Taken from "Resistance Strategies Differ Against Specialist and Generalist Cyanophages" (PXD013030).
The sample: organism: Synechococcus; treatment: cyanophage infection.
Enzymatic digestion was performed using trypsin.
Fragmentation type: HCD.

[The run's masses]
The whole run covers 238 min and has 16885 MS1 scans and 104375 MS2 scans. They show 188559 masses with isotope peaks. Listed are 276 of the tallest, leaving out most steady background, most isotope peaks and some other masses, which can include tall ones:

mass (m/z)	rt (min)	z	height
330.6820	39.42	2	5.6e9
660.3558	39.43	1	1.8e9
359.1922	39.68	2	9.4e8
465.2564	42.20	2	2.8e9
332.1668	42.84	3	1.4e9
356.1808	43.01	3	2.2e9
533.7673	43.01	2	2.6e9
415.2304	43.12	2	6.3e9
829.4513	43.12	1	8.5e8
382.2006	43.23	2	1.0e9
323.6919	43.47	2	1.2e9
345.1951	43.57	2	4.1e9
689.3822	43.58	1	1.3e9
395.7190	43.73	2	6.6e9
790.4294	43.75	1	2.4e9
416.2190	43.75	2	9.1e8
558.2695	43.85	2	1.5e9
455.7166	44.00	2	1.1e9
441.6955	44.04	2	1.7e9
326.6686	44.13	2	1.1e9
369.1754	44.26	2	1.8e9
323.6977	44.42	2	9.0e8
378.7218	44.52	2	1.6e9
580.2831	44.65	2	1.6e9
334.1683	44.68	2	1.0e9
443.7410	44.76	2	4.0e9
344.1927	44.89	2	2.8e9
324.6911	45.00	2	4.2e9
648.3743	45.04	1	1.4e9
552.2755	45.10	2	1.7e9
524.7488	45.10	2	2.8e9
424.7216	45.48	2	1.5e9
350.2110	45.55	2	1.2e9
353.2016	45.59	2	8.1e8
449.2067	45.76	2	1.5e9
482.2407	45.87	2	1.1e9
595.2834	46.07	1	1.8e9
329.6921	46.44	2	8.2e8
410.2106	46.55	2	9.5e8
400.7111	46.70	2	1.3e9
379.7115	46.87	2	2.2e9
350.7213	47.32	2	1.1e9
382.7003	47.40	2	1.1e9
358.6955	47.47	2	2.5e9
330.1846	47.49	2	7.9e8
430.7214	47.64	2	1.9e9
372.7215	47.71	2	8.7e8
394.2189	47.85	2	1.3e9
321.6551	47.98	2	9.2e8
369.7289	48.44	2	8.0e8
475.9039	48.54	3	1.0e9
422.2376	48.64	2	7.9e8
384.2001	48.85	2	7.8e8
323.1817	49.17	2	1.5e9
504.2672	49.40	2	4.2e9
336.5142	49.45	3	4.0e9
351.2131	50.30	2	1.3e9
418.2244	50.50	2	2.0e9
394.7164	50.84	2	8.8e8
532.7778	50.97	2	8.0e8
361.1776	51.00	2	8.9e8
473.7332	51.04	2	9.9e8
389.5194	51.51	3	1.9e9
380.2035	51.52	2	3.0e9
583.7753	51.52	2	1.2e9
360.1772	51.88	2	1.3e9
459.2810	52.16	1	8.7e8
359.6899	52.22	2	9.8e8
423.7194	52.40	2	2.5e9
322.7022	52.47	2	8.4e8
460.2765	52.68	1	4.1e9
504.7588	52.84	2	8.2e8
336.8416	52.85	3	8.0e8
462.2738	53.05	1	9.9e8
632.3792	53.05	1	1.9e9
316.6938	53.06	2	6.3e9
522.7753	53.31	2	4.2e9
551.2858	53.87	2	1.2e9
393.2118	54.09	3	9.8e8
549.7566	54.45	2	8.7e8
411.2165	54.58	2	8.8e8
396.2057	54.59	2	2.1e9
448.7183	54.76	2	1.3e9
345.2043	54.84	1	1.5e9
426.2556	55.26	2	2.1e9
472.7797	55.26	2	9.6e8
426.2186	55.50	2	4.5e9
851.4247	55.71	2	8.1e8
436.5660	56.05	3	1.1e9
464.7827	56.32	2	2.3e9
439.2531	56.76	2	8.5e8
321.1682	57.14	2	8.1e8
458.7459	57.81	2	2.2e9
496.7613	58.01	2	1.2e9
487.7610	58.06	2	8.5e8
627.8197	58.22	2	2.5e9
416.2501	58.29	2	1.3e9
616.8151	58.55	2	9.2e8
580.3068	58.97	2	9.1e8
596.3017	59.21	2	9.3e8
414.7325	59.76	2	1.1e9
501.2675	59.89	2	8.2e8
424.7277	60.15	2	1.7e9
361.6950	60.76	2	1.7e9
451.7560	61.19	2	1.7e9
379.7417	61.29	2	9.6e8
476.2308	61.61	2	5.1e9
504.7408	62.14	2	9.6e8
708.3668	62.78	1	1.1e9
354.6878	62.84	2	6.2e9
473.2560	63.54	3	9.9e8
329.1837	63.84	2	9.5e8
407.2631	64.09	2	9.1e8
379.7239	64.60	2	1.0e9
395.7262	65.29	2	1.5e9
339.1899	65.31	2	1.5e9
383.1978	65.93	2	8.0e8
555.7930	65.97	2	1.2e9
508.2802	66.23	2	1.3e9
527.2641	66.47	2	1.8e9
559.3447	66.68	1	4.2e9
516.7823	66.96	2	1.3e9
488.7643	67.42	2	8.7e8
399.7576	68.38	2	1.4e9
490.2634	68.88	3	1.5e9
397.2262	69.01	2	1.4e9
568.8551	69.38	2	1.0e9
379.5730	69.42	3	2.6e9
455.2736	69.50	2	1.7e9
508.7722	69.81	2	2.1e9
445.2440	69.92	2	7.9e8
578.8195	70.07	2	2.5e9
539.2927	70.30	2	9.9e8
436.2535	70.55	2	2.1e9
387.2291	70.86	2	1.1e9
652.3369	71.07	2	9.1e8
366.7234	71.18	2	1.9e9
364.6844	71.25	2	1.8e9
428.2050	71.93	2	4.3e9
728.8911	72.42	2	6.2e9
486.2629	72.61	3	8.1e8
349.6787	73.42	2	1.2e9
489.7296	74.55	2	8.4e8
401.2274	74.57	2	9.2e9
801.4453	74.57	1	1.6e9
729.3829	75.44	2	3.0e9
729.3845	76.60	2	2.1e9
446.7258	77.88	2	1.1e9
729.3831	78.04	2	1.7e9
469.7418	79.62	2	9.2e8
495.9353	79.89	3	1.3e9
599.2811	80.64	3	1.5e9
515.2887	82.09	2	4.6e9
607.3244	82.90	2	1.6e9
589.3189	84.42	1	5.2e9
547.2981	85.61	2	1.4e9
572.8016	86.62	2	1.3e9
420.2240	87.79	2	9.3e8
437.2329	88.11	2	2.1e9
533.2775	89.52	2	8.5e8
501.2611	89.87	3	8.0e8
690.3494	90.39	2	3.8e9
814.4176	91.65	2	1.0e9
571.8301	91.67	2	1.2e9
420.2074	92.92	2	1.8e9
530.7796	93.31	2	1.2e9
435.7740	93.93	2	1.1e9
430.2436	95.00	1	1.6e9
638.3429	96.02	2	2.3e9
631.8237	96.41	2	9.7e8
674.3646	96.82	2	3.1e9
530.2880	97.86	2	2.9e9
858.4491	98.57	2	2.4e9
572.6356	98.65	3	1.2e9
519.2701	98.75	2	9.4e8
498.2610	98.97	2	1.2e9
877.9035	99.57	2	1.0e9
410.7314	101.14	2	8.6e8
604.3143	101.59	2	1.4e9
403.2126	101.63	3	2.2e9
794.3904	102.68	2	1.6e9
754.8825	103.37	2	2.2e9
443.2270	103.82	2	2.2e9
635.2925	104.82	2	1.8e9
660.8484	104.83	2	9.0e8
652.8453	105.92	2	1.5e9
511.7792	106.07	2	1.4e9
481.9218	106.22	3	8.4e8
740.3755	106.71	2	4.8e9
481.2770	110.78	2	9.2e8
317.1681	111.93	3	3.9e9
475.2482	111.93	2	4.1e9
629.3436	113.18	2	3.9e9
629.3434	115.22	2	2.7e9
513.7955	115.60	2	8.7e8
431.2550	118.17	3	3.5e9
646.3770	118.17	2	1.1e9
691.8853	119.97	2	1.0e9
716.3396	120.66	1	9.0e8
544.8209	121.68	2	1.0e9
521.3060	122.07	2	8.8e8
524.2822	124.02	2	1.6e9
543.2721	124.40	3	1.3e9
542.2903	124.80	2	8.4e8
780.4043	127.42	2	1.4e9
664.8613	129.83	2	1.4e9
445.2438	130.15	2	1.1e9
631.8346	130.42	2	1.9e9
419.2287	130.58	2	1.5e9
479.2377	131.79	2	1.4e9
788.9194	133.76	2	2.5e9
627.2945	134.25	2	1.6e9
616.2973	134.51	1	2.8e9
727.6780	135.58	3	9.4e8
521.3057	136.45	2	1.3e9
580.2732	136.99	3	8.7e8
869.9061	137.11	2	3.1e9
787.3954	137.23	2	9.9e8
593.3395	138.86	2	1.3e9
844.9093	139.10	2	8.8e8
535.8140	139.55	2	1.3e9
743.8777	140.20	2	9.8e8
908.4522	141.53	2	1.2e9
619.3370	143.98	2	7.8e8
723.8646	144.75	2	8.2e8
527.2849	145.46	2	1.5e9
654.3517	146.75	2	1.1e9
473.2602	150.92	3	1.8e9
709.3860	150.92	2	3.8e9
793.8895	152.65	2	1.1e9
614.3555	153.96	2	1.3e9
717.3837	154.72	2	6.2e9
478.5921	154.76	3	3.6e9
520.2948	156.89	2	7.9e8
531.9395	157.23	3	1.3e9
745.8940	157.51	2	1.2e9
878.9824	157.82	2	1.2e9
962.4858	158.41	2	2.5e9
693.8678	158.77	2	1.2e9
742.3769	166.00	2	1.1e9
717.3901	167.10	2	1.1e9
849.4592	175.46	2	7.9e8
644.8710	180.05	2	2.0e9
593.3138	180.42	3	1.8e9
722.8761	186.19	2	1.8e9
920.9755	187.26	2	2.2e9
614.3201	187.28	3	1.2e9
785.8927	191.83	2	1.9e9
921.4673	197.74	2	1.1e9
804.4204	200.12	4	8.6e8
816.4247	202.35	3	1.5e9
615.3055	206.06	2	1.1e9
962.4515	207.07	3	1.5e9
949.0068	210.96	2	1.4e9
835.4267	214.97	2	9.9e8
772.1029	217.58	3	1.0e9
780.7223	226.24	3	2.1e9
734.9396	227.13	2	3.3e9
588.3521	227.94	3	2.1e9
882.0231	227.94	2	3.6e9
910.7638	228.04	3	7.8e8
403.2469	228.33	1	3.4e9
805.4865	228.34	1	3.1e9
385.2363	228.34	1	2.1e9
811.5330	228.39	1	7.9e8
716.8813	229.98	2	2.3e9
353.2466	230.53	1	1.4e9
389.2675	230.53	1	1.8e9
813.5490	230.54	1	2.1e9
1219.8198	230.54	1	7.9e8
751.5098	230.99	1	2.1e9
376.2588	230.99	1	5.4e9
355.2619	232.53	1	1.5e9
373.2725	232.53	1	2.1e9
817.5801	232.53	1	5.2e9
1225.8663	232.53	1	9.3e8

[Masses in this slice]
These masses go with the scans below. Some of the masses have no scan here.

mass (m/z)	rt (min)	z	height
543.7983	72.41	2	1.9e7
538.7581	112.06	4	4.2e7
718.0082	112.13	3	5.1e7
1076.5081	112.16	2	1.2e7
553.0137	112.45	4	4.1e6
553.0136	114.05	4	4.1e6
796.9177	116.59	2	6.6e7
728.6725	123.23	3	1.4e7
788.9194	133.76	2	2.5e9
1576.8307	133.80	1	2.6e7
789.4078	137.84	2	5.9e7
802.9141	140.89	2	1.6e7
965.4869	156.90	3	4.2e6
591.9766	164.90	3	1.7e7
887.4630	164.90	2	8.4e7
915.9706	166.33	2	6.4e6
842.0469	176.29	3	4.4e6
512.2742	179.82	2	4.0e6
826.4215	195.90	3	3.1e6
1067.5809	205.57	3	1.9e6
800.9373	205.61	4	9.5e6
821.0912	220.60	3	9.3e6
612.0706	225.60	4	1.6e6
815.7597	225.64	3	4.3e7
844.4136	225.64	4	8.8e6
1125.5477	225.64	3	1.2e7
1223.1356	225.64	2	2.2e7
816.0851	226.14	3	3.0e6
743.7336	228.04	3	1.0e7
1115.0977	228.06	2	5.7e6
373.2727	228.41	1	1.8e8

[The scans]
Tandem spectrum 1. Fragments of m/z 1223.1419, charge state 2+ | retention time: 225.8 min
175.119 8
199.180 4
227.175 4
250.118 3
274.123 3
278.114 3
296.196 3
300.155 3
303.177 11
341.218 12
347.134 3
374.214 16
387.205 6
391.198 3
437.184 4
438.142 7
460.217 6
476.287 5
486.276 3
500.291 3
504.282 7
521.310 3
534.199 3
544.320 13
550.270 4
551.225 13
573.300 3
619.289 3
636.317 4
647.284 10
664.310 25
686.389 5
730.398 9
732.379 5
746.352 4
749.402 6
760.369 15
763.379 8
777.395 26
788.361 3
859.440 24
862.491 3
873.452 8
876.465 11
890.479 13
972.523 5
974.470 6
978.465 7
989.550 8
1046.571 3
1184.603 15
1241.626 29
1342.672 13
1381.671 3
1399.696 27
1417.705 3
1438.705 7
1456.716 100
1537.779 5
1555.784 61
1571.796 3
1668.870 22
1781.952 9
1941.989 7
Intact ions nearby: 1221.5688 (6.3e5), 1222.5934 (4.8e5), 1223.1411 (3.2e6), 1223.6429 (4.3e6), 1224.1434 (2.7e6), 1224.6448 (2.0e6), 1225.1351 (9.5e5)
Putative peptide: LINYC[Carbamidomethyl]LIVGGTGPLDEWGIAGAR
Probability: 0.90
Could also be: none in contention
Fragment matches: 175.119 [y1] | 199.180 [a2] | 227.175 [b2] | 250.118 [int. NY-CO] | 274.123 [int. C[Carbamidomethyl]L] | 278.114 [int. NY] | 303.177 [y3] | 341.218 [b3] | 374.214 [y4] | 387.205 [int. C[Carbamidomethyl]LI] | 391.198 [int. INY] | 437.184 [int. YC[Carbamidomethyl]L] | 438.142 [int. NYC[Carbamidomethyl]] | 476.287 [a4] | 486.276 [int. C[Carbamidomethyl]LIV] | 504.282 [b4] | 544.320 [y6] | 550.270 [int. YC[Carbamidomethyl]LI] | 551.225 [int. INYC[Carbamidomethyl]] | 636.317 [a5] | 647.284 [b5-NH3] | 664.310 [b5] | 730.398 [y7] | 749.402 [a6] | 760.369 [b6-NH3] | 777.395 [b6] | 859.440 [y8] | 862.491 [a7] | 873.452 [b7-NH3] | 890.479 [b7] | 972.523 [b8-NH3] | 974.470 [y9] | 989.550 [b8] | 1046.571 [b9] | 1184.603 [y11] | 1241.626 [y12] | 1342.672 [y13] | 1399.696 [y14] | 1438.705 [y15-H2O] | 1456.716 [y15] | 1537.779 [y16-H2O] | 1555.784 [y16] | 1668.870 [y17] | 1781.952 [y18] | 1941.989 [y19]

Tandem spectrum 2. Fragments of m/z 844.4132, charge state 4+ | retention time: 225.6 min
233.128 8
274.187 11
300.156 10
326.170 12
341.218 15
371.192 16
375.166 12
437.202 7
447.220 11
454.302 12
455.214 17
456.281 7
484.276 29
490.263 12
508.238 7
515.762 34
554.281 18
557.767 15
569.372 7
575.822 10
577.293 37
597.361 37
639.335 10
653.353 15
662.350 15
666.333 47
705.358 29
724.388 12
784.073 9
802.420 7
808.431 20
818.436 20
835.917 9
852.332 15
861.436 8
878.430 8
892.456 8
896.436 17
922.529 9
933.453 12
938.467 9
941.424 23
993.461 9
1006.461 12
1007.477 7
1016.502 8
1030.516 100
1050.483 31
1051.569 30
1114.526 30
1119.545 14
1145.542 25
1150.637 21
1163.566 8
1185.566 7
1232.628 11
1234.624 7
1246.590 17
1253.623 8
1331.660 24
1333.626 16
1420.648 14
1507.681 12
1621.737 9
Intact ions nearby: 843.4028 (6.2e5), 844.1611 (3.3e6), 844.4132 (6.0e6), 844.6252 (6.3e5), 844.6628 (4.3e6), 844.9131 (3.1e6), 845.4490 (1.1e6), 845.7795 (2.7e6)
Putative peptide: ALADLLPDIEVVAGDPYNSSSTDPDLQSSEVR as its M+1 isotope
Probability: 0.99
Could also be: none in contention
Fragment matches: 274.187 [y2] | 300.156 [int. LAD] | 326.170 [int. LPD] | 371.192 [b4] | 375.166 [int. PYN] | 455.214 [int. PDIE] | 456.281 [a5] | 484.276 [b5] | 490.263 [y4] | 515.762 [y9²⁺] | 554.281 [int. PDIEV] | 577.293 [y5] | 597.361 [b6] | 653.353 [int. PDIEVV] | 705.358 [y6] | 818.436 [y7] | 922.529 [b9] | 933.453 [y8] | 941.424 [y17²⁺] | 1030.516 [y9] | 1051.569 [b10] | 1145.542 [y10] | 1150.637 [b11] | 1246.590 [y11] | 1333.626 [y12] | 1420.648 [y13] | 1507.681 [y14] | 1621.737 [y15]

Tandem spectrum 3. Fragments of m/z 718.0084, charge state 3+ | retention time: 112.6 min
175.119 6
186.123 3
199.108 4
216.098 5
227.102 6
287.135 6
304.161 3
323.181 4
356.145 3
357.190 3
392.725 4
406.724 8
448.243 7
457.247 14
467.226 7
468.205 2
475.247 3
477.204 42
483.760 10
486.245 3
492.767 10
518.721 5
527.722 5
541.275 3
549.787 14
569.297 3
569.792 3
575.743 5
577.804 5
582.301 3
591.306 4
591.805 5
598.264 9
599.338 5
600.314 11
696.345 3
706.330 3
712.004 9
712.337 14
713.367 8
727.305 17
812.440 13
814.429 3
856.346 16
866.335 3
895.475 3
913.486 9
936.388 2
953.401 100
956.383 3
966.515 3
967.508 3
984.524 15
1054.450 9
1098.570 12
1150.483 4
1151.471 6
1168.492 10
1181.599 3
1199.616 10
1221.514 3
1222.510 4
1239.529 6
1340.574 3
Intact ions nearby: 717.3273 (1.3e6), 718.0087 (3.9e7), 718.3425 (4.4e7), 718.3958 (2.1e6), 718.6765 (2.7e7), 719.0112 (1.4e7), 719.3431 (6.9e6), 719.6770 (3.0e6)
Putative peptide: KGHYLNVTANTPEEMYER
Probability: 0.99
Could also be: none in contention
Fragment matches: 175.119 [y1] | 186.123 [b2] | 199.108 [int. TP] | 216.098 [int. NT] | 227.102 [int. PE] | 287.135 [y2-NH3] | 304.161 [y2] | 323.181 [b3] | 356.145 [int. PEE] | 357.190 [b6²⁺] | 406.724 [b7²⁺] | 448.243 [b8-H2O²⁺] | 457.247 [b8²⁺] | 467.226 [y3] | 477.204 [y7²⁺] | 483.760 [b9-H2O²⁺] | 486.245 [b4] | 492.767 [b9²⁺] | 518.721 [y8-H2O²⁺] | 541.275 [b10-NH3²⁺] | 549.787 [b10²⁺] | 575.743 [y9-H2O²⁺] | 582.301 [b5-NH3] | 591.306 [b11-H2O²⁺] | 591.805 [b11-H2O²⁺ isotope] | 598.264 [y4] | 600.314 [b11²⁺] | 696.345 [b6-NH3] | 712.004 [parent-H2O³⁺] | 712.337 [parent-NH3³⁺] | 713.367 [b6] | 727.305 [y5] | 812.440 [b7] | 856.346 [y6] | 895.475 [b8-H2O] | 913.486 [b8] | 953.401 [y7] | 966.515 [b9-H2O] | 984.524 [b9] | 1054.450 [y8] | 1098.570 [b10] | 1150.483 [y9-H2O] | 1151.471 [y9-NH3] | 1168.492 [y9] | 1181.599 [b11-H2O] | 1199.616 [b11] | 1221.514 [y10-H2O] | 1222.510 [y10-NH3] | 1239.529 [y10] | 1340.574 [y11]

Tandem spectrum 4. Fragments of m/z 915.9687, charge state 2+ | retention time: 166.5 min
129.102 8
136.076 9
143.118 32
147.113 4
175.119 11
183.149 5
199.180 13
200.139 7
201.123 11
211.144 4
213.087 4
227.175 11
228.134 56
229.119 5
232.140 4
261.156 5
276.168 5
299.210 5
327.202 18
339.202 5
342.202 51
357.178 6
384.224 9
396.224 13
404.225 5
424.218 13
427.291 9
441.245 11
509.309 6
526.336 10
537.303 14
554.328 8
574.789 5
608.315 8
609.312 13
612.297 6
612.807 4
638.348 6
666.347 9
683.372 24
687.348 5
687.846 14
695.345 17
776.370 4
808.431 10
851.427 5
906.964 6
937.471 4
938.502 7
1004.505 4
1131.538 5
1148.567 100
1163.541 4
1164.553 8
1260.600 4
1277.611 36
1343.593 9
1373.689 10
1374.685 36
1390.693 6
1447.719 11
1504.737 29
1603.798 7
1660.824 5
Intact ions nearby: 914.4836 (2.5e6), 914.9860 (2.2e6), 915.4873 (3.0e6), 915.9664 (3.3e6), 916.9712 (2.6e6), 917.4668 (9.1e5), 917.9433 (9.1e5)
Putative peptide: [Carbamidomethyl]-LGVGGLEPNELSGFQTR
Probability: 0.65
Could also be: another sequence or form [0.35]
Fragment matches: 143.118 [a1] | 175.119 [y1] | 200.139 [a2] | 201.123 [int. LS] | 228.134 [b2] | 276.168 [y2] | 299.210 [a3] | 327.202 [b3] | 357.178 [int. NEL] | 384.224 [b4] | 404.225 [y3] | 441.245 [b5] | 526.336 [a6] | 554.328 [b6] | 574.789 [y10²⁺] | 608.315 [y5] | 683.372 [b7] | 695.345 [y6] | 808.431 [y7] | 906.964 [parent-H2O²⁺] | 937.471 [y8] | 1131.538 [y10-NH3] | 1148.567 [y10] | 1277.611 [y11] | 1390.693 [y12] | 1447.719 [y13] | 1504.737 [y14] | 1603.798 [y15] | 1660.824 [y16]

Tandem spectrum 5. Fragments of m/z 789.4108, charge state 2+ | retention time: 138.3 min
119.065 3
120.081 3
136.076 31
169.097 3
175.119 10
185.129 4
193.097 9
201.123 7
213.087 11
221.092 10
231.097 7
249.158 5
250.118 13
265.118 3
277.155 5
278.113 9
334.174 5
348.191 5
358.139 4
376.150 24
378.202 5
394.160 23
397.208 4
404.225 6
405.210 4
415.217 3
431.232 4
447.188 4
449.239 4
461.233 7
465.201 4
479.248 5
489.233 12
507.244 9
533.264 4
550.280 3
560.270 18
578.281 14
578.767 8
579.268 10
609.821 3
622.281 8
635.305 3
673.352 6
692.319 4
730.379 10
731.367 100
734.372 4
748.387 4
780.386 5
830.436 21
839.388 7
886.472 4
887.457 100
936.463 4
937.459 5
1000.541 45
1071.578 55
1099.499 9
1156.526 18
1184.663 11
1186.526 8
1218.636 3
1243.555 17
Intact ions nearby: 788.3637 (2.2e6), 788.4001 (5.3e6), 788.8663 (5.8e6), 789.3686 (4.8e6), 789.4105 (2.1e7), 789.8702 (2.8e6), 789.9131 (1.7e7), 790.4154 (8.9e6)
Putative peptide: ETYIALGVPTQ[Deamidated]SAAR
Probability: 0.95
Could also be: none in contention
Fragment matches: 136.076 [immonium Y] | 175.119 [y1] | 185.129 [int. IA] | 213.087 [b2-H2O] | 231.097 [b2] | 249.158 [int. YI-CO] | 265.118 [int. TY] | 277.155 [int. YI] | 348.191 [int. YIA] | 376.150 [b3-H2O] | 378.202 [int. TYI] | 394.160 [b3] | 404.225 [y4] | 449.239 [int. TYIA] | 479.248 [a4] | 489.233 [b4-H2O] | 507.244 [b4] | 533.264 [y5] | 560.270 [b5-H2O] | 578.281 [b5] | 673.352 [b6-H2O] | 730.379 [b7-H2O] | 731.367 [y7] | 748.387 [b7] | 830.436 [y8] | 887.457 [y9] | 1000.541 [y10] | 1071.578 [y11] | 1184.663 [y12]

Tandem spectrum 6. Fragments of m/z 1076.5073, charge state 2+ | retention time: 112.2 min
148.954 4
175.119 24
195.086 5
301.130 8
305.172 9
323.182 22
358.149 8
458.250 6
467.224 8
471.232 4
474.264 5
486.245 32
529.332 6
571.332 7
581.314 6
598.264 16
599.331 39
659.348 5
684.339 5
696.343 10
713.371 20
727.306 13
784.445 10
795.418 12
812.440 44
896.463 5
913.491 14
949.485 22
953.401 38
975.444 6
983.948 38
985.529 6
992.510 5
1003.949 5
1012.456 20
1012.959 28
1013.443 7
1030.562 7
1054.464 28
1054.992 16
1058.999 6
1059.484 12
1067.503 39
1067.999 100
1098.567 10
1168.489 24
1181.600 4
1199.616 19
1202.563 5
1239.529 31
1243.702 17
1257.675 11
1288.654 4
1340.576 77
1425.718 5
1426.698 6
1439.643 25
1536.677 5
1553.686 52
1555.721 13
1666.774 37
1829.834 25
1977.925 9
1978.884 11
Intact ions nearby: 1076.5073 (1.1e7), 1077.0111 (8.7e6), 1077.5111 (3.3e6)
Same neutral mass as scan 3, at another charge and at about the same time. Recurring here: that scan's y1, y3, y4, y5, y7, y9, y10 and y11.
Putative peptide: KGHYLNVTANTPEEMYER
Probability: 0.99
Could also be: none in contention
Fragment matches: 175.119 [y1] | 195.086 [int. GH] | 301.130 [int. HY] | 305.172 [b3-H2O] | 323.182 [b3] | 358.149 [int. GHY] | 458.250 [a4] | 467.224 [y3] | 471.232 [int. GHYL] | 486.245 [b4] | 571.332 [a5] | 581.314 [b5-H2O] | 598.264 [y4] | 599.331 [b5] | 696.343 [b6-NH3] | 713.371 [b6] | 727.306 [y5] | 784.445 [a7] | 795.418 [b7-NH3] | 812.440 [b7] | 896.463 [b8-NH3] | 913.491 [b8] | 953.401 [y7] | 975.444 [y16-NH3²⁺] | 983.948 [y16²⁺] | 1003.949 [y17-NH3²⁺] | 1012.456 [y17²⁺] | 1012.959 [y17²⁺ isotope] | 1067.503 [parent-H2O²⁺] | 1067.999 [parent-NH3²⁺] | 1098.567 [b10] | 1168.489 [y9] | 1181.600 [b11-H2O] | 1199.616 [b11] | 1239.529 [y10] | 1340.576 [y11] | 1425.718 [b13] | 1439.643 [y12] | 1553.686 [y13] | 1666.774 [y14] | 1829.834 [y15]

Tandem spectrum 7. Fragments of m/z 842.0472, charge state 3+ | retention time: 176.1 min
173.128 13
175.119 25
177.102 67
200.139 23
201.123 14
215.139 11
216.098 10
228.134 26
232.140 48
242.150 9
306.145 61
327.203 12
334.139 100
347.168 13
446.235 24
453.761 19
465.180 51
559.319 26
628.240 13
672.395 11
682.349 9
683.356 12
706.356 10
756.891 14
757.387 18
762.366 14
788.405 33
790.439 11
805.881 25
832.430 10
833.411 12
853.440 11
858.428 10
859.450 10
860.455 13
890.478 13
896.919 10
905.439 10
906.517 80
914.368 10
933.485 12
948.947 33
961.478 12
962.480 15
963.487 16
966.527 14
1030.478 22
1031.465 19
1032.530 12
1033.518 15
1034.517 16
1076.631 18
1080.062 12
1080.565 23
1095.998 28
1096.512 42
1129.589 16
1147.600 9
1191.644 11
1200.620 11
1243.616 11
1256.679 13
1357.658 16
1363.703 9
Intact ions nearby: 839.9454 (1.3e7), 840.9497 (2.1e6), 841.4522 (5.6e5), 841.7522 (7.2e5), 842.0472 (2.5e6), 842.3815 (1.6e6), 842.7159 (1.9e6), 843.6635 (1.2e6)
Putative peptide: [Carbamidomethyl]-FEMYSQASC[Carbamidomethyl]GDDGLPHLIVDGR
Probability: 0.70
Could also be: another sequence or form [0.30]
Fragment matches: 175.119 [y1] | 177.102 [a1] | 216.098 [int. SQ] | 232.140 [y2] | 306.145 [a2] | 334.139 [b2] | 347.168 [y3] | 446.235 [y4] | 453.761 [y8²⁺] | 465.180 [b3] | 559.319 [y5] | 628.240 [b4] | 682.349 [y13²⁺] | 762.366 [y14²⁺] | 805.881 [y15²⁺] | 896.919 [y17-NH3²⁺] | 906.517 [y8] | 914.368 [b7] | 948.947 [y18²⁺] | 1030.478 [y19²⁺] | 1095.998 [y20²⁺] | 1191.644 [y11] | 1363.703 [y13]

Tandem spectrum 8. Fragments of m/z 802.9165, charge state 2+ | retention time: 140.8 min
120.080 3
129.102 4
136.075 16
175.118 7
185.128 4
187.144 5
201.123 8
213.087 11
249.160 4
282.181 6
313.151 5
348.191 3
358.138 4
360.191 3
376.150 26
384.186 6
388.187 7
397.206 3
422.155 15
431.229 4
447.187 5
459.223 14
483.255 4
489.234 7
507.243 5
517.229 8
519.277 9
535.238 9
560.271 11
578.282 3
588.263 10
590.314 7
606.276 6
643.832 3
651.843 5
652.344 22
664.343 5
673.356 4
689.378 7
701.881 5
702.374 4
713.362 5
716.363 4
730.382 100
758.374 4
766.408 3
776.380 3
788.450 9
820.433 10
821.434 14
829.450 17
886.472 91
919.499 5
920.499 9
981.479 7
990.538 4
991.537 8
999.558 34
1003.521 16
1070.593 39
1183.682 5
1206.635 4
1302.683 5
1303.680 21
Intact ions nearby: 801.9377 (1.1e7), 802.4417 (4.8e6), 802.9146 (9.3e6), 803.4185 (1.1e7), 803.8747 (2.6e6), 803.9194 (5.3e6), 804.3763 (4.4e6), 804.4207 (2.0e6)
Putative peptide: ET[Formyl]YIALGVPTQSAAR
Probability: 0.50
Could also be: [Formyl]-ETYIALGVPTQSAAR [0.10]; another sequence or form [0.40]
Fragment matches for the leading candidate: 136.075 [immonium Y] | 175.118 [y1] | 185.128 [int. IA] | 348.191 [int. YIA] | 422.155 [b3] | 507.243 [a4] | 517.229 [b4-H2O] | 535.238 [b4] | 578.282 [a5] | 588.263 [b5-H2O] | 606.276 [b5] | 713.362 [y7-NH3] | 730.382 [y7] | 758.374 [b7-H2O] | 776.380 [b7] | 829.450 [y8] | 886.472 [y9] | 999.558 [y10] | 1070.593 [y11] | 1183.682 [y12]

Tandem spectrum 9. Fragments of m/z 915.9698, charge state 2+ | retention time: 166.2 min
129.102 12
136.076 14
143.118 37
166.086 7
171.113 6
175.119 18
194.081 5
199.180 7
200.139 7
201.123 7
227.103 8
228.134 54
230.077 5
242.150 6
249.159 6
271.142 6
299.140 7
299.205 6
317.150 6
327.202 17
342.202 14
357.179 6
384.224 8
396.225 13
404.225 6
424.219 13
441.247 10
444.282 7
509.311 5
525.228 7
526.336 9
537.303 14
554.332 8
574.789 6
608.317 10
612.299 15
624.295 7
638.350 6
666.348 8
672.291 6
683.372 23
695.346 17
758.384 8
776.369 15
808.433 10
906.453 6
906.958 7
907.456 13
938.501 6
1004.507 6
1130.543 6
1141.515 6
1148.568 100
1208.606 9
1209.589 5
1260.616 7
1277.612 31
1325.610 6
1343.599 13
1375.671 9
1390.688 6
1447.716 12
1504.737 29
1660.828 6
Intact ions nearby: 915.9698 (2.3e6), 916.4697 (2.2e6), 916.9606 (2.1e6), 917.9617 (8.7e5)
Putative peptide: [Carbamidomethyl]-LGVGGLEPNELSGFQTR
Probability: 0.80
Could also be: another sequence or form [0.20]
Fragment matches: 143.118 [a1] | 171.113 [b1] | 175.119 [y1] | 200.139 [a2] | 201.123 [int. LS] | 227.103 [int. EP] | 228.134 [b2] | 271.142 [int. GVGG] | 299.205 [a3] | 327.202 [b3] | 357.179 [int. NEL] | 384.224 [b4] | 404.225 [y3] | 441.247 [b5] | 526.336 [a6] | 554.332 [b6] | 574.789 [y10²⁺] | 608.317 [y5] | 683.372 [b7] | 695.346 [y6] | 808.433 [y7] | 906.958 [parent-H2O²⁺] | 907.456 [parent-NH3²⁺] | 1148.568 [y10] | 1277.612 [y11] | 1390.688 [y12] | 1447.716 [y13] | 1504.737 [y14] | 1660.828 [y16]

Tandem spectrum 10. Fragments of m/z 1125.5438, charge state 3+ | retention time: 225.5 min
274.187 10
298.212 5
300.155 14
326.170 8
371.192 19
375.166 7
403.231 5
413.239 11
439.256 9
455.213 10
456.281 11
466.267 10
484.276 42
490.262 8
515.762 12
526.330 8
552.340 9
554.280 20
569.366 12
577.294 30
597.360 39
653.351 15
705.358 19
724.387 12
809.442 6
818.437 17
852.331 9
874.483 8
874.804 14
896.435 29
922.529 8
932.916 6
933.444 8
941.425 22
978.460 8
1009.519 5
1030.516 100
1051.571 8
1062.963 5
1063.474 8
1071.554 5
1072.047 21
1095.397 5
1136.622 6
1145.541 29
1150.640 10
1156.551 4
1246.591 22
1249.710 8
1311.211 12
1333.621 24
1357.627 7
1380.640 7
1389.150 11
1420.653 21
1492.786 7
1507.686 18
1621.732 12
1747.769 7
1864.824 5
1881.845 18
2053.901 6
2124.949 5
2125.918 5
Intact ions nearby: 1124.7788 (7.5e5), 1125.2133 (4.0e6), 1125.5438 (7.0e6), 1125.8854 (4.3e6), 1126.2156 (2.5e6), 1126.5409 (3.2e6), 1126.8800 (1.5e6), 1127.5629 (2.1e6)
Putative peptide: ALADLLPDIEVVAGDPYNSSSTDPDLQSSEVR as its M+1 isotope
Probability: 0.99
Could also be: none in contention
Fragment matches: 274.187 [y2] | 300.155 [int. LAD] | 326.170 [int. LPD] | 371.192 [b4] | 375.166 [int. PYN] | 403.231 [y3] | 413.239 [int. LADL] | 439.256 [int. DLLP] | 455.213 [int. PDIE] | 456.281 [a5] | 466.267 [b5-H2O] | 484.276 [b5] | 490.262 [y4] | 515.762 [y9²⁺] | 554.280 [int. PDIEV] | 569.366 [a6] | 577.294 [y5] | 597.360 [b6] | 653.351 [int. PDIEVV] | 705.358 [y6] | 809.442 [b8] | 818.437 [y7] | 922.529 [b9] | 932.916 [y17-NH3²⁺] | 941.425 [y17²⁺] | 1030.516 [y9] | 1051.571 [b10] | 1062.963 [y20²⁺] | 1063.474 [y20²⁺ isotope] | 1145.541 [y10] | 1150.640 [b11] | 1246.591 [y11] | 1249.710 [b12] | 1333.621 [y12] | 1380.640 [y26-NH3²⁺] | 1389.150 [y26²⁺] | 1420.653 [y13] | 1492.786 [b15] | 1507.686 [y14] | 1621.732 [y15] | 1864.824 [y17-NH3] | 1881.845 [y17] | 2053.901 [y19] | 2124.949 [y20]

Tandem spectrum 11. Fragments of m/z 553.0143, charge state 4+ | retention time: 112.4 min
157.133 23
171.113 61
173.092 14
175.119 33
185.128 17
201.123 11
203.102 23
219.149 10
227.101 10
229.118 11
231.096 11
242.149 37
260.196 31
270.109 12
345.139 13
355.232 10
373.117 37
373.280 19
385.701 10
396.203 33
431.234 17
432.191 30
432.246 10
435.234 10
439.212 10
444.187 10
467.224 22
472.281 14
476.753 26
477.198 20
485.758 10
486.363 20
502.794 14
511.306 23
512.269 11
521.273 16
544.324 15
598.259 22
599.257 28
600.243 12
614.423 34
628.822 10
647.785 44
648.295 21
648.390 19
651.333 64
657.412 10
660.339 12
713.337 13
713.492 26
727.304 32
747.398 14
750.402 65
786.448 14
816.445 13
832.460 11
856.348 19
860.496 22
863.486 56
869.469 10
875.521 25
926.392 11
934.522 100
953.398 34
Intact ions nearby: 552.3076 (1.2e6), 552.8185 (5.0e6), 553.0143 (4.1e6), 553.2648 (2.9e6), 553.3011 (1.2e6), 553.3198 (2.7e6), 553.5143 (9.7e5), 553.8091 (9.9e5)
Putative peptide: KGH[Carbamidomethyl]YLNVTANTPEEMYER
Probability: 0.35
Could also be: K[Carbamidomethyl]GHYLNVTANTPEEMYER [0.20]; [Carbamidomethyl]-KGHYLNVTANTPEEMYER [0.10]; another sequence or form [0.35]
Fragment matches for the leading candidate: 175.119 [y1] | 385.701 [b6²⁺] | 435.234 [b7²⁺] | 467.224 [y3] | 476.753 [b8-H2O²⁺] | 477.198 [y7²⁺] | 485.758 [b8²⁺] | 512.269 [b9-H2O²⁺] | 521.273 [b9²⁺] | 598.259 [y4] | 628.822 [b11²⁺] | 727.304 [y5] | 856.348 [y6] | 869.469 [b7] | 953.398 [y7]

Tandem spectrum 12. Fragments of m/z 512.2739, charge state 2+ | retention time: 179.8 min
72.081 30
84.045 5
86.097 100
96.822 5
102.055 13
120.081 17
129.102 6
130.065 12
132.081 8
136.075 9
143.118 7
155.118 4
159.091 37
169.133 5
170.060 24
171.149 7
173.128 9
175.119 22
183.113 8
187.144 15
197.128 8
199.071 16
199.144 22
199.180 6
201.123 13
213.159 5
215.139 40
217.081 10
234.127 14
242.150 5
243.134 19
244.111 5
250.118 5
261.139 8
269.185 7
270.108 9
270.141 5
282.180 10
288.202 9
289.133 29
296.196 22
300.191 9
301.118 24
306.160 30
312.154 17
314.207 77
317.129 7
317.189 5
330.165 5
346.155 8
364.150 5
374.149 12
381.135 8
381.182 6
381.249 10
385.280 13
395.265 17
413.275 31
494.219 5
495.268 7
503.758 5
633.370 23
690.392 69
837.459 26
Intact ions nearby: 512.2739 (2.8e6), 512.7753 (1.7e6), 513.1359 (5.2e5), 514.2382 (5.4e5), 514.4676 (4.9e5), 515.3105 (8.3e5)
Putative peptide: WFGPFLTR
Probability: 0.98
Could also be: none in contention
Fragment matches: 86.097 [immonium L/I] | 120.081 [immonium F] | 159.091 [immonium W] | 175.119 [y1] | 306.160 [a2] | 317.189 [y5²⁺] | 503.758 [parent-NH3²⁺] | 633.370 [y5] | 690.392 [y6] | 837.459 [y7]

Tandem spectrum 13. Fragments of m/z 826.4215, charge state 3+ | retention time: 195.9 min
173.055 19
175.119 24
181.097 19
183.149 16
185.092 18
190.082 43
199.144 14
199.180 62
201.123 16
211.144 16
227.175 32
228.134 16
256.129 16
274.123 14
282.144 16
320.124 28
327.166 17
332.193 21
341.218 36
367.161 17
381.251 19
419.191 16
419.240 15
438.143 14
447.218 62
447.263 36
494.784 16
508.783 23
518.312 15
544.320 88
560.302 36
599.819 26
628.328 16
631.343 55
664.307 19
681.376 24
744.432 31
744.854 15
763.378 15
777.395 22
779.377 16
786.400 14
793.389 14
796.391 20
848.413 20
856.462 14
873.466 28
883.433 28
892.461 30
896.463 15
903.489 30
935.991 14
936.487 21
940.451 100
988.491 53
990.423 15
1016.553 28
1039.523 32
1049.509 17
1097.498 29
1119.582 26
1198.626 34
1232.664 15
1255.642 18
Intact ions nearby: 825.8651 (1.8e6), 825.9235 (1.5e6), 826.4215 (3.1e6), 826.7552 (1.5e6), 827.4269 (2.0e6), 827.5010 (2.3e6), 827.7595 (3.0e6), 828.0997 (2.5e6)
Putative peptide: LINYC[Carbamidomethyl]LIVGGTGPLDEW[Dioxidation]GIAGAR
Probability: 0.35
Could also be: another sequence or form [0.65]
Fragment matches: 175.119 [y1] | 199.180 [a2] | 227.175 [b2] | 341.218 [b3] | 544.320 [y6] | 664.307 [b5] | 744.854 [y15²⁺] | 777.395 [b6]

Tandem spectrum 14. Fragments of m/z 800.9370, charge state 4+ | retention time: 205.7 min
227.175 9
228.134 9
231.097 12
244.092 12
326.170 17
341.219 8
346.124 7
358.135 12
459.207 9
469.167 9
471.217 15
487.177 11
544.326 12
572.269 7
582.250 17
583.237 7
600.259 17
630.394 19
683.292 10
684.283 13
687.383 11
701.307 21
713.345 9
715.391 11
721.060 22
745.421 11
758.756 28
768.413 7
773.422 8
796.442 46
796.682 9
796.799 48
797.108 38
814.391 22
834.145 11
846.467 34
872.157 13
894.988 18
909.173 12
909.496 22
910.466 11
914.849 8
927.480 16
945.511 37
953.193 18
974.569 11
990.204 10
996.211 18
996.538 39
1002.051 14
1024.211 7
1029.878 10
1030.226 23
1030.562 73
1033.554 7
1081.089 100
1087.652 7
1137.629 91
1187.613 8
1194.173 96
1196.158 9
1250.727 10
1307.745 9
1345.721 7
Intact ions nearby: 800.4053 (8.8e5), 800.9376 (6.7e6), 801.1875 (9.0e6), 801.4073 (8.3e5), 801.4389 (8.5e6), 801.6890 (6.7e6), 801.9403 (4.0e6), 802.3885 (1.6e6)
Putative peptide: LTEDQNIIITGLTSEKVEELKTDTLLQR
Probability: 0.99
Could also be: none in contention
Fragment matches: 227.175 [int. II] | 228.134 [int. NI] | 231.097 [int. TE] | 244.092 [int. DQ] | 326.170 [b3-H2O] | 341.219 [int. NII] | 346.124 [int. TED] | 358.135 [int. DQN] | 459.207 [b4] | 471.217 [int. DQNI] | 487.177 [int. EDQN] | 544.326 [y9²⁺] | 630.394 [y5] | 683.292 [b6-H2O] | 684.283 [b6-NH3] | 687.383 [y18³⁺] | 701.307 [b6] | 721.060 [y19³⁺] | 745.421 [y6] | 758.756 [y20³⁺] | 796.442 [y21³⁺] | 796.682 [parent-NH3⁴⁺] | 814.391 [b7] | 834.145 [y22³⁺] | 846.467 [y7] | 872.157 [y23³⁺] | 894.988 [y15²⁺] | 910.466 [b8-NH3] | 914.849 [y24³⁺] | 927.480 [b8] | 945.511 [y16²⁺] | 953.193 [y25³⁺] | 974.569 [y8] | 996.211 [y26³⁺] | 996.538 [y26³⁺ isotope] | 1002.051 [y17²⁺] | 1029.878 [y27³⁺] | 1030.562 [y18²⁺] | 1081.089 [y19²⁺] | 1087.652 [y9] | 1137.629 [y20²⁺] | 1194.173 [y21²⁺] | 1250.727 [y22²⁺] | 1307.745 [y23²⁺] | 1345.721 [y11]

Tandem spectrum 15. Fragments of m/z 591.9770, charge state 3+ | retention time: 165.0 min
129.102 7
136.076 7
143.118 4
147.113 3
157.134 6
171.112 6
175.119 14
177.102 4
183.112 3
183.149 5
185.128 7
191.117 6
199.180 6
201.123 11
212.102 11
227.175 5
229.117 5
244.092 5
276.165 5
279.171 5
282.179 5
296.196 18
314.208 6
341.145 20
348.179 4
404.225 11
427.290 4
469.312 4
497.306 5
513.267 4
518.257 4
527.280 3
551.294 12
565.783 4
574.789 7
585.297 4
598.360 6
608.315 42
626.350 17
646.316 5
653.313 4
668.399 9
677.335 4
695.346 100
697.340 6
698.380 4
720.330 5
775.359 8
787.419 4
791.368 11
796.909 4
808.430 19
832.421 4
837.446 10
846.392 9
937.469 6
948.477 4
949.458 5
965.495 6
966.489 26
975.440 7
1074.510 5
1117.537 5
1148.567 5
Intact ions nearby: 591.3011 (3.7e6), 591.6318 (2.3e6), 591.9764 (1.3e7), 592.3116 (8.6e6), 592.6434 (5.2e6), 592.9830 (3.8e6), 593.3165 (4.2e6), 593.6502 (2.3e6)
Putative peptide: LGVGGLEPNELSGFQTR
Probability: 0.99
Could also be: none in contention
Fragment matches: 143.118 [a2] | 171.112 [b2] | 175.119 [y1] | 183.112 [int. LS-H2O] | 201.123 [int. LS] | 212.102 [int. PN] | 244.092 [int. NE] | 276.165 [y2] | 341.145 [int. EPN] | 348.179 [y6²⁺] | 404.225 [y3] | 469.312 [a6] | 497.306 [b6] | 551.294 [y4] | 565.783 [y10-H2O²⁺] | 574.789 [y10²⁺] | 608.315 [y5] | 626.350 [b7] | 677.335 [y6-H2O] | 695.346 [y6] | 808.430 [y7] | 837.446 [b9] | 937.469 [y8] | 948.477 [b10-H2O] | 949.458 [b10-NH3] | 966.489 [b10] | 1148.567 [y10]

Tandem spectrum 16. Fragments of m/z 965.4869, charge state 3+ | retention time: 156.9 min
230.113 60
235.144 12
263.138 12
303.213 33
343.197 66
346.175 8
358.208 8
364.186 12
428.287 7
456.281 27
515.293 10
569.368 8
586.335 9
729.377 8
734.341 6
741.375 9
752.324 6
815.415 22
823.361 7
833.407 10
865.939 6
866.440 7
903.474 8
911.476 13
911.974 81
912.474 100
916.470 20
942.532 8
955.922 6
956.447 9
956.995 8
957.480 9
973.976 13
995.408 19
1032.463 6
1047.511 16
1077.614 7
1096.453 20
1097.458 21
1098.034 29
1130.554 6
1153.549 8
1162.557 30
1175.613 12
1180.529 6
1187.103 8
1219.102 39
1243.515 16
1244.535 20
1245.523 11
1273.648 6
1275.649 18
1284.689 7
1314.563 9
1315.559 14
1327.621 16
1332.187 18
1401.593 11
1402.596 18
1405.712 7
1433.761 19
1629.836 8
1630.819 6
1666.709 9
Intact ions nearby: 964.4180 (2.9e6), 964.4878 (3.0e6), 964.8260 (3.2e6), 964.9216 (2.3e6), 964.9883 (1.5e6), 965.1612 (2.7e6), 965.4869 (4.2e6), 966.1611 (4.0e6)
Putative peptide: no confident match
Part of the spectrum fits: YVTYSAFTGDASVM[Oxidation]EDR, charge 2, m/z 964.42; its peaks: 263.138 [b2] | 364.186 [b3] | 752.324 [y6] | 823.361 [y7] | 995.408 [y9] | 1096.453 [y10] | 1314.563 [y12] | 1401.593 [y13]

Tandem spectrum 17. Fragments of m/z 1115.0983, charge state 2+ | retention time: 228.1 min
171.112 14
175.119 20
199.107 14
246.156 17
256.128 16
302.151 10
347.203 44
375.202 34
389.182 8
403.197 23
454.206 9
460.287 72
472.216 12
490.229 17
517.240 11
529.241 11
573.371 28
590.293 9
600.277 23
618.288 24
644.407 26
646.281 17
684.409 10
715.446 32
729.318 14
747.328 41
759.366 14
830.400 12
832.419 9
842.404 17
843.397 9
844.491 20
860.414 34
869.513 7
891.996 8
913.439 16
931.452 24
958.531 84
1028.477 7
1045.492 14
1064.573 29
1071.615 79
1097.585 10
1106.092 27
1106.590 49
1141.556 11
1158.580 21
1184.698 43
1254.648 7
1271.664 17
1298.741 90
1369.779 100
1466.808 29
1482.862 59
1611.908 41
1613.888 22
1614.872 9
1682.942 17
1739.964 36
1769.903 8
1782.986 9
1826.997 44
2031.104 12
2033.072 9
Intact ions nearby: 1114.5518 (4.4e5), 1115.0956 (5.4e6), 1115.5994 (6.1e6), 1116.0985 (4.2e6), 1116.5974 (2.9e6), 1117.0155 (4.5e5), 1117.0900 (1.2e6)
Putative peptide: TPGFSGAELANLINEAAILTAR
Probability: 0.90
Could also be: TPGFSGAELANLLNEAAILTAR [0.10]
Fragment matches for the leading candidate: 171.112 [a2] | 175.119 [y1] | 199.107 [b2] | 246.156 [y2] | 256.128 [b3] | 302.151 [int. PGF] | 347.203 [y3] | 375.202 [a4] | 389.182 [int. PGFS] | 403.197 [b4] | 460.287 [y4] | 472.216 [b5-H2O] | 490.229 [b5] | 517.240 [int. PGFSGA] | 529.241 [b6-H2O] | 573.371 [y5] | 590.293 [a7] | 600.277 [b7-H2O] | 618.288 [b7] | 644.407 [y6] | 715.446 [y7] | 729.318 [b8-H2O] | 747.328 [b8] | 832.419 [a9] | 842.404 [b9-H2O] | 844.491 [y8] | 860.414 [b9] | 913.439 [b10-H2O] | 931.452 [b10] | 958.531 [y9] | 1028.477 [b11-NH3] | 1045.492 [b11] | 1064.573 [y21²⁺] | 1071.615 [y10] | 1106.092 [parent-H2O²⁺] | 1106.590 [parent-NH3²⁺] | 1141.556 [b12-NH3] | 1158.580 [b12] | 1184.698 [y11] | 1271.664 [b13] | 1298.741 [y12] | 1369.779 [y13] | 1482.862 [y14] | 1611.908 [y15] | 1682.942 [y16] | 1739.964 [y17] | 1769.903 [b18] | 1826.997 [y18]

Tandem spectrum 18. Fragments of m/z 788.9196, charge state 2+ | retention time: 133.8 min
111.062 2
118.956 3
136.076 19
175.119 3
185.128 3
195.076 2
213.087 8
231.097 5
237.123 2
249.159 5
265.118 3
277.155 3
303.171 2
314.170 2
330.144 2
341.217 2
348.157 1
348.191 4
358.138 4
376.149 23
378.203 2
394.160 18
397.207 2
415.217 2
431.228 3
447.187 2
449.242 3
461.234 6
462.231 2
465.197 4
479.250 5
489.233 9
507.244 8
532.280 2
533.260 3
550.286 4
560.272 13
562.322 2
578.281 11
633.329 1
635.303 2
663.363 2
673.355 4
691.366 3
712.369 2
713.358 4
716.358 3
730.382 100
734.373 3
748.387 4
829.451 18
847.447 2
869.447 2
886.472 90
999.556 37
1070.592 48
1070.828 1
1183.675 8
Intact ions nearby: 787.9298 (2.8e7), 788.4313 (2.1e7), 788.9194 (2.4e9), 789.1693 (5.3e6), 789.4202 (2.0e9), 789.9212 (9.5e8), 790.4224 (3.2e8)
Compared with scan 5, this peptide measures about 0.98 Da lighter. The peaks in common include that scan's b2, b3, b4, b5, b7 and y1. Shifted by that mass: scan 5's y5 to 532.280, y7 to 730.382, y8 to 829.451, y9 to 886.472, y10 to 999.556.
Putative peptide: ETYIALGVPTQSAAR
Probability: 0.99
Could also be: none in contention
Fragment matches: 136.076 [immonium Y] | 175.119 [y1] | 185.128 [int. IA] | 213.087 [b2-H2O] | 231.097 [b2] | 237.123 [int. TY-CO] | 249.159 [int. YI-CO] | 265.118 [int. TY] | 277.155 [int. YI] | 341.217 [int. ALGV] | 348.191 [int. YIA] | 376.149 [b3-H2O] | 378.203 [int. TYI] | 394.160 [b3] | 449.242 [int. TYIA] | 479.250 [a4] | 489.233 [b4-H2O] | 507.244 [b4] | 532.280 [y5] | 550.286 [a5] | 560.272 [b5-H2O] | 578.281 [b5] | 633.329 [y6] | 673.355 [b6-H2O] | 691.366 [b6] | 712.369 [y7-H2O] | 713.358 [y7-NH3] | 730.382 [y7] | 748.387 [b7] | 829.451 [y8] | 847.447 [b8] | 869.447 [y9-NH3] | 886.472 [y9] | 999.556 [y10] | 1070.592 [y11] | 1183.675 [y12]

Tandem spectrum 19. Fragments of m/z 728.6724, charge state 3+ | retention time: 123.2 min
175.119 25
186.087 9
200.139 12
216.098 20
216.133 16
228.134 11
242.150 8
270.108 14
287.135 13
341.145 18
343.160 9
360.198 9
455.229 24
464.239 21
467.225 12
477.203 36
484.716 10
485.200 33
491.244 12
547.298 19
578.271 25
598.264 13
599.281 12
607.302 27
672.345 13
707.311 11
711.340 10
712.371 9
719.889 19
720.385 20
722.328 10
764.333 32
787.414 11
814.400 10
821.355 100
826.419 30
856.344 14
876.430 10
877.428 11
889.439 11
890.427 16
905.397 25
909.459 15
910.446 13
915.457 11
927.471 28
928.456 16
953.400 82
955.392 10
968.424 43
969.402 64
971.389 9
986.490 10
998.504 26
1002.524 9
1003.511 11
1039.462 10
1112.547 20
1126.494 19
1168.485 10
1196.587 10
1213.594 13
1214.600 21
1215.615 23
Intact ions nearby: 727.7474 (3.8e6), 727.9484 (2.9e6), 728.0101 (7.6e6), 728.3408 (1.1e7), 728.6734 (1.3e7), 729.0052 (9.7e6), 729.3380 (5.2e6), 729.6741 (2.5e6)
Putative peptide: KGH[Oxidation]YLNVTANTP[Oxidation]EEMYER
Probability: 0.30
Could also be: another sequence or form [0.70]
Fragment matches: 175.119 [y1] | 287.135 [y2-NH3] | 467.225 [y3] | 485.200 [y7²⁺] | 598.264 [y4] | 856.344 [y6] | 969.402 [y7] | 1215.615 [b11]

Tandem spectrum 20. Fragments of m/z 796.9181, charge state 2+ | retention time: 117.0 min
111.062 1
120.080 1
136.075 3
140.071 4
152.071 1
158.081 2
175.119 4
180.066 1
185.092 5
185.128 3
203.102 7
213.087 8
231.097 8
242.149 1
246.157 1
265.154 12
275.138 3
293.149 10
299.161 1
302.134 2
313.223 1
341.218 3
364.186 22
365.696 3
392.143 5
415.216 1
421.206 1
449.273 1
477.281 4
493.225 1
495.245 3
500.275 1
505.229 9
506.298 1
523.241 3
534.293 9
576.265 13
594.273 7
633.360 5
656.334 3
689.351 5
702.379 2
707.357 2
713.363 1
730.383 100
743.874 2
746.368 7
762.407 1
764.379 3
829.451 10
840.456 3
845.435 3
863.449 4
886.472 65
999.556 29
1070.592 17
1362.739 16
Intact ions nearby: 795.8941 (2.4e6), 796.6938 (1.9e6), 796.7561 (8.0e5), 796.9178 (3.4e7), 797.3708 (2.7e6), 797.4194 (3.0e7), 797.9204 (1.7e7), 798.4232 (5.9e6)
Putative peptide: none found

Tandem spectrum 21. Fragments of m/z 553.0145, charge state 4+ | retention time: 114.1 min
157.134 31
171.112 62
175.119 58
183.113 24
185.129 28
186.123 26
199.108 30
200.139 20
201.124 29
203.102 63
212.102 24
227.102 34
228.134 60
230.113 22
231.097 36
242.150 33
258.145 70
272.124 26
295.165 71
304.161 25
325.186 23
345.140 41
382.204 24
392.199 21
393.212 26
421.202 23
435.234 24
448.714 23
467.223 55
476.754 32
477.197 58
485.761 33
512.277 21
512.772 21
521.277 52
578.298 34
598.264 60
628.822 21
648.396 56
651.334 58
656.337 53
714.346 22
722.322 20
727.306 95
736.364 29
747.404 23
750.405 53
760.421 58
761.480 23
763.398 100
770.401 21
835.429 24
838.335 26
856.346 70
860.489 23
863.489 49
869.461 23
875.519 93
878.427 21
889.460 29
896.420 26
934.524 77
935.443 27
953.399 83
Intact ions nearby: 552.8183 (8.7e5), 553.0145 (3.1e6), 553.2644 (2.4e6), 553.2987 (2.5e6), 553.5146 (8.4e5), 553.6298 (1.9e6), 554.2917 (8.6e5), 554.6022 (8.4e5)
Putative peptide: [Carbamidomethyl]-KGHYLNVTANTPEEMYER
Probability: 0.30
Could also be: K[Carbamidomethyl]GHYLNVTANTPEEMYER [0.30]; KGH[Carbamidomethyl]YLNVTANTPEEMYER [0.10]; another sequence or form [0.30]
Fragment matches for the leading candidate: 175.119 [y1] | 186.123 [b1] | 304.161 [y2] | 435.234 [b7²⁺] | 467.223 [y3] | 476.754 [b8-H2O²⁺] | 485.761 [b8²⁺] | 512.277 [b9-H2O²⁺] | 521.277 [b9²⁺] | 578.298 [b10²⁺] | 598.264 [y4] | 628.822 [b11²⁺] | 727.306 [y5] | 770.401 [b6] | 838.335 [y6-H2O] | 856.346 [y6] | 869.461 [b7] | 953.399 [y7]

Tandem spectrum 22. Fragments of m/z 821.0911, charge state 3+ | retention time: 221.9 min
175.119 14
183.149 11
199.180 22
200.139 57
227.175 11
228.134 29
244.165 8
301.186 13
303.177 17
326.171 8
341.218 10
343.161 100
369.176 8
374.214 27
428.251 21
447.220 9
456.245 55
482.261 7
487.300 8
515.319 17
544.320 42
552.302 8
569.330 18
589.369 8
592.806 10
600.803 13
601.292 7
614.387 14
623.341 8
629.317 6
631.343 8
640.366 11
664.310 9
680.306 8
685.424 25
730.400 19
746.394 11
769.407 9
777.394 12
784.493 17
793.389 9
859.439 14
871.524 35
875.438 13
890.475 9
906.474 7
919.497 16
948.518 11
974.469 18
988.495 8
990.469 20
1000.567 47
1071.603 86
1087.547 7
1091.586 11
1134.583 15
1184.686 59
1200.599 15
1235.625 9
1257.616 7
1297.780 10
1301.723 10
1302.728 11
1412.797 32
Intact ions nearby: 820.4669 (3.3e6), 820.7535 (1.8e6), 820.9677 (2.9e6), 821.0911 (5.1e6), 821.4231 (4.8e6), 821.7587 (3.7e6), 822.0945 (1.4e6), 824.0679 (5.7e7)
Compared with scan 1, this peptide measures about 15.98 Da heavier. Recurring here: scan 1's b7, y1, y3, y4, y6, y7, y8 and y9. Moved by the same mass: scan 1's y11 to 1200.599, y12 to 1257.616.
Putative peptide: LINYC[Carbamidomethyl]LIVGGTGP[Oxidation]LDEWGIAGAR
Probability: 0.65
Could also be: LINYC[Carbamidomethyl]LIVGGTGPLDEW[Oxidation]GIAGAR [0.05]; another sequence or form [0.30]
Fragment matches for the leading candidate: 175.119 [y1] | 199.180 [a2] | 227.175 [b2] | 303.177 [y3] | 341.218 [b3] | 374.214 [y4] | 487.300 [y5] | 544.320 [y6] | 600.803 [y11²⁺] | 629.317 [y12²⁺] | 664.310 [b5] | 730.400 [y7] | 777.394 [b6] | 859.439 [y8] | 890.475 [b7] | 974.469 [y9] | 1087.547 [y10] | 1200.599 [y11] | 1257.616 [y12]

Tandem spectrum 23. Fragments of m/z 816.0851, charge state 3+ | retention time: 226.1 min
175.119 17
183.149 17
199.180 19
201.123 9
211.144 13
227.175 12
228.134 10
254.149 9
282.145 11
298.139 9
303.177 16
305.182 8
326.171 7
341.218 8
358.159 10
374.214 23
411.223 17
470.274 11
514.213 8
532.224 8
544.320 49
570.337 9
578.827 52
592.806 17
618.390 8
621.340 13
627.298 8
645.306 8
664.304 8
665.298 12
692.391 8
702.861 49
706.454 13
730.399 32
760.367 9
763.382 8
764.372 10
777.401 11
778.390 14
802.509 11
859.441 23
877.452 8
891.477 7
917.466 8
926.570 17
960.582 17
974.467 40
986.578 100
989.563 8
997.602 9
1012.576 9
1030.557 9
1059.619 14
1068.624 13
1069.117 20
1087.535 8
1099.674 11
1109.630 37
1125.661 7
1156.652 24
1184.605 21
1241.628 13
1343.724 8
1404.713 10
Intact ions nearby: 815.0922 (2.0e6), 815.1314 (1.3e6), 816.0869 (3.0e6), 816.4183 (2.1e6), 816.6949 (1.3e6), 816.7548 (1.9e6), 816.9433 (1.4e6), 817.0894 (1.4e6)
Compared with scan 1, the neutral mass is about 0.96 Da heavier. Shared peaks include scan 1's y3, y4, y6, y7, y8, y9, y11 and y12.
Putative peptide: LIN[Deamidated]YC[Carbamidomethyl]LIVGGTGPLDEWGIAGAR
Probability: 0.50
Could also be: LINYC[Carbamidomethyl]LIVGGTGPLDEWGIAGAR as its M+1 isotope [0.15]; another sequence or form [0.35]
Fragment matches for the leading candidate: 175.119 [y1] | 199.180 [a2] | 227.175 [b2] | 303.177 [y3] | 326.171 [int. PLD] | 358.159 [int. LDE] | 374.214 [y4] | 470.274 [y5-NH3] | 544.320 [y6] | 592.806 [y11²⁺] | 665.298 [b5] | 730.399 [y7] | 760.367 [b6-H2O] | 778.390 [y22³⁺] | 859.441 [y8] | 974.467 [y9] | 1184.605 [y11] | 1241.628 [y12]

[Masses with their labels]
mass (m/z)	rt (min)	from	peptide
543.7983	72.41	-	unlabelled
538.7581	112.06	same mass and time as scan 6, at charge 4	KGHYLNVTANTPEEMYER
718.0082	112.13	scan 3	KGHYLNVTANTPEEMYER
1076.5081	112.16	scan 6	KGHYLNVTANTPEEMYER
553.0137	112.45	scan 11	KGH[Carbamidomethyl]YLNVTANTPEEMYER (only a guess)
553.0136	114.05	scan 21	[Carbamidomethyl]-KGHYLNVTANTPEEMYER (only a guess)
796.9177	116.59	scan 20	unlabelled
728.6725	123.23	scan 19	KGH[Oxidation]YLNVTANTP[Oxidation]EEMYER (only a guess)
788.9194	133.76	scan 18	ETYIALGVPTQSAAR
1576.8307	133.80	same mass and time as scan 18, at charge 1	ETYIALGVPTQSAAR
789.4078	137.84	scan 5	ETYIALGVPTQ[Deamidated]SAAR
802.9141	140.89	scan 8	ET[Formyl]YIALGVPTQSAAR (uncertain)
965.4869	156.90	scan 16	unlabelled
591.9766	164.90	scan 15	LGVGGLEPNELSGFQTR
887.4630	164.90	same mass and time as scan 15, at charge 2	LGVGGLEPNELSGFQTR
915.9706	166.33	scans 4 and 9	[Carbamidomethyl]-LGVGGLEPNELSGFQTR (uncertain)
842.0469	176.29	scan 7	[Carbamidomethyl]-FEMYSQASC[Carbamidomethyl]GDDGLPHLIVDGR (uncertain)
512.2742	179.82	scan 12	WFGPFLTR
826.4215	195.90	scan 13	LINYC[Carbamidomethyl]LIVGGTGPLDEW[Dioxidation]GIAGAR (only a guess)
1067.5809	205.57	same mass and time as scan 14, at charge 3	LTEDQNIIITGLTSEKVEELKTDTLLQR
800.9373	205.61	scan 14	LTEDQNIIITGLTSEKVEELKTDTLLQR
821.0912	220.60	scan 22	LINYC[Carbamidomethyl]LIVGGTGP[Oxidation]LDEWGIAGAR (uncertain)
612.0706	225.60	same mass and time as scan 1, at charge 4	LINYC[Carbamidomethyl]LIVGGTGPLDEWGIAGAR
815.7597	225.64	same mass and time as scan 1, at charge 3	LINYC[Carbamidomethyl]LIVGGTGPLDEWGIAGAR
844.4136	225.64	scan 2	ALADLLPDIEVVAGDPYNSSSTDPDLQSSEVR as its M+1 isotope
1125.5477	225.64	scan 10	ALADLLPDIEVVAGDPYNSSSTDPDLQSSEVR as its M+1 isotope
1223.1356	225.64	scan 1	LINYC[Carbamidomethyl]LIVGGTGPLDEWGIAGAR
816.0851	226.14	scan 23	LIN[Deamidated]YC[Carbamidomethyl]LIVGGTGPLDEWGIAGAR (uncertain)
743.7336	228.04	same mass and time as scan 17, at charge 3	TPGFSGAELANLINEAAILTAR
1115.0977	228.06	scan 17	TPGFSGAELANLINEAAILTAR
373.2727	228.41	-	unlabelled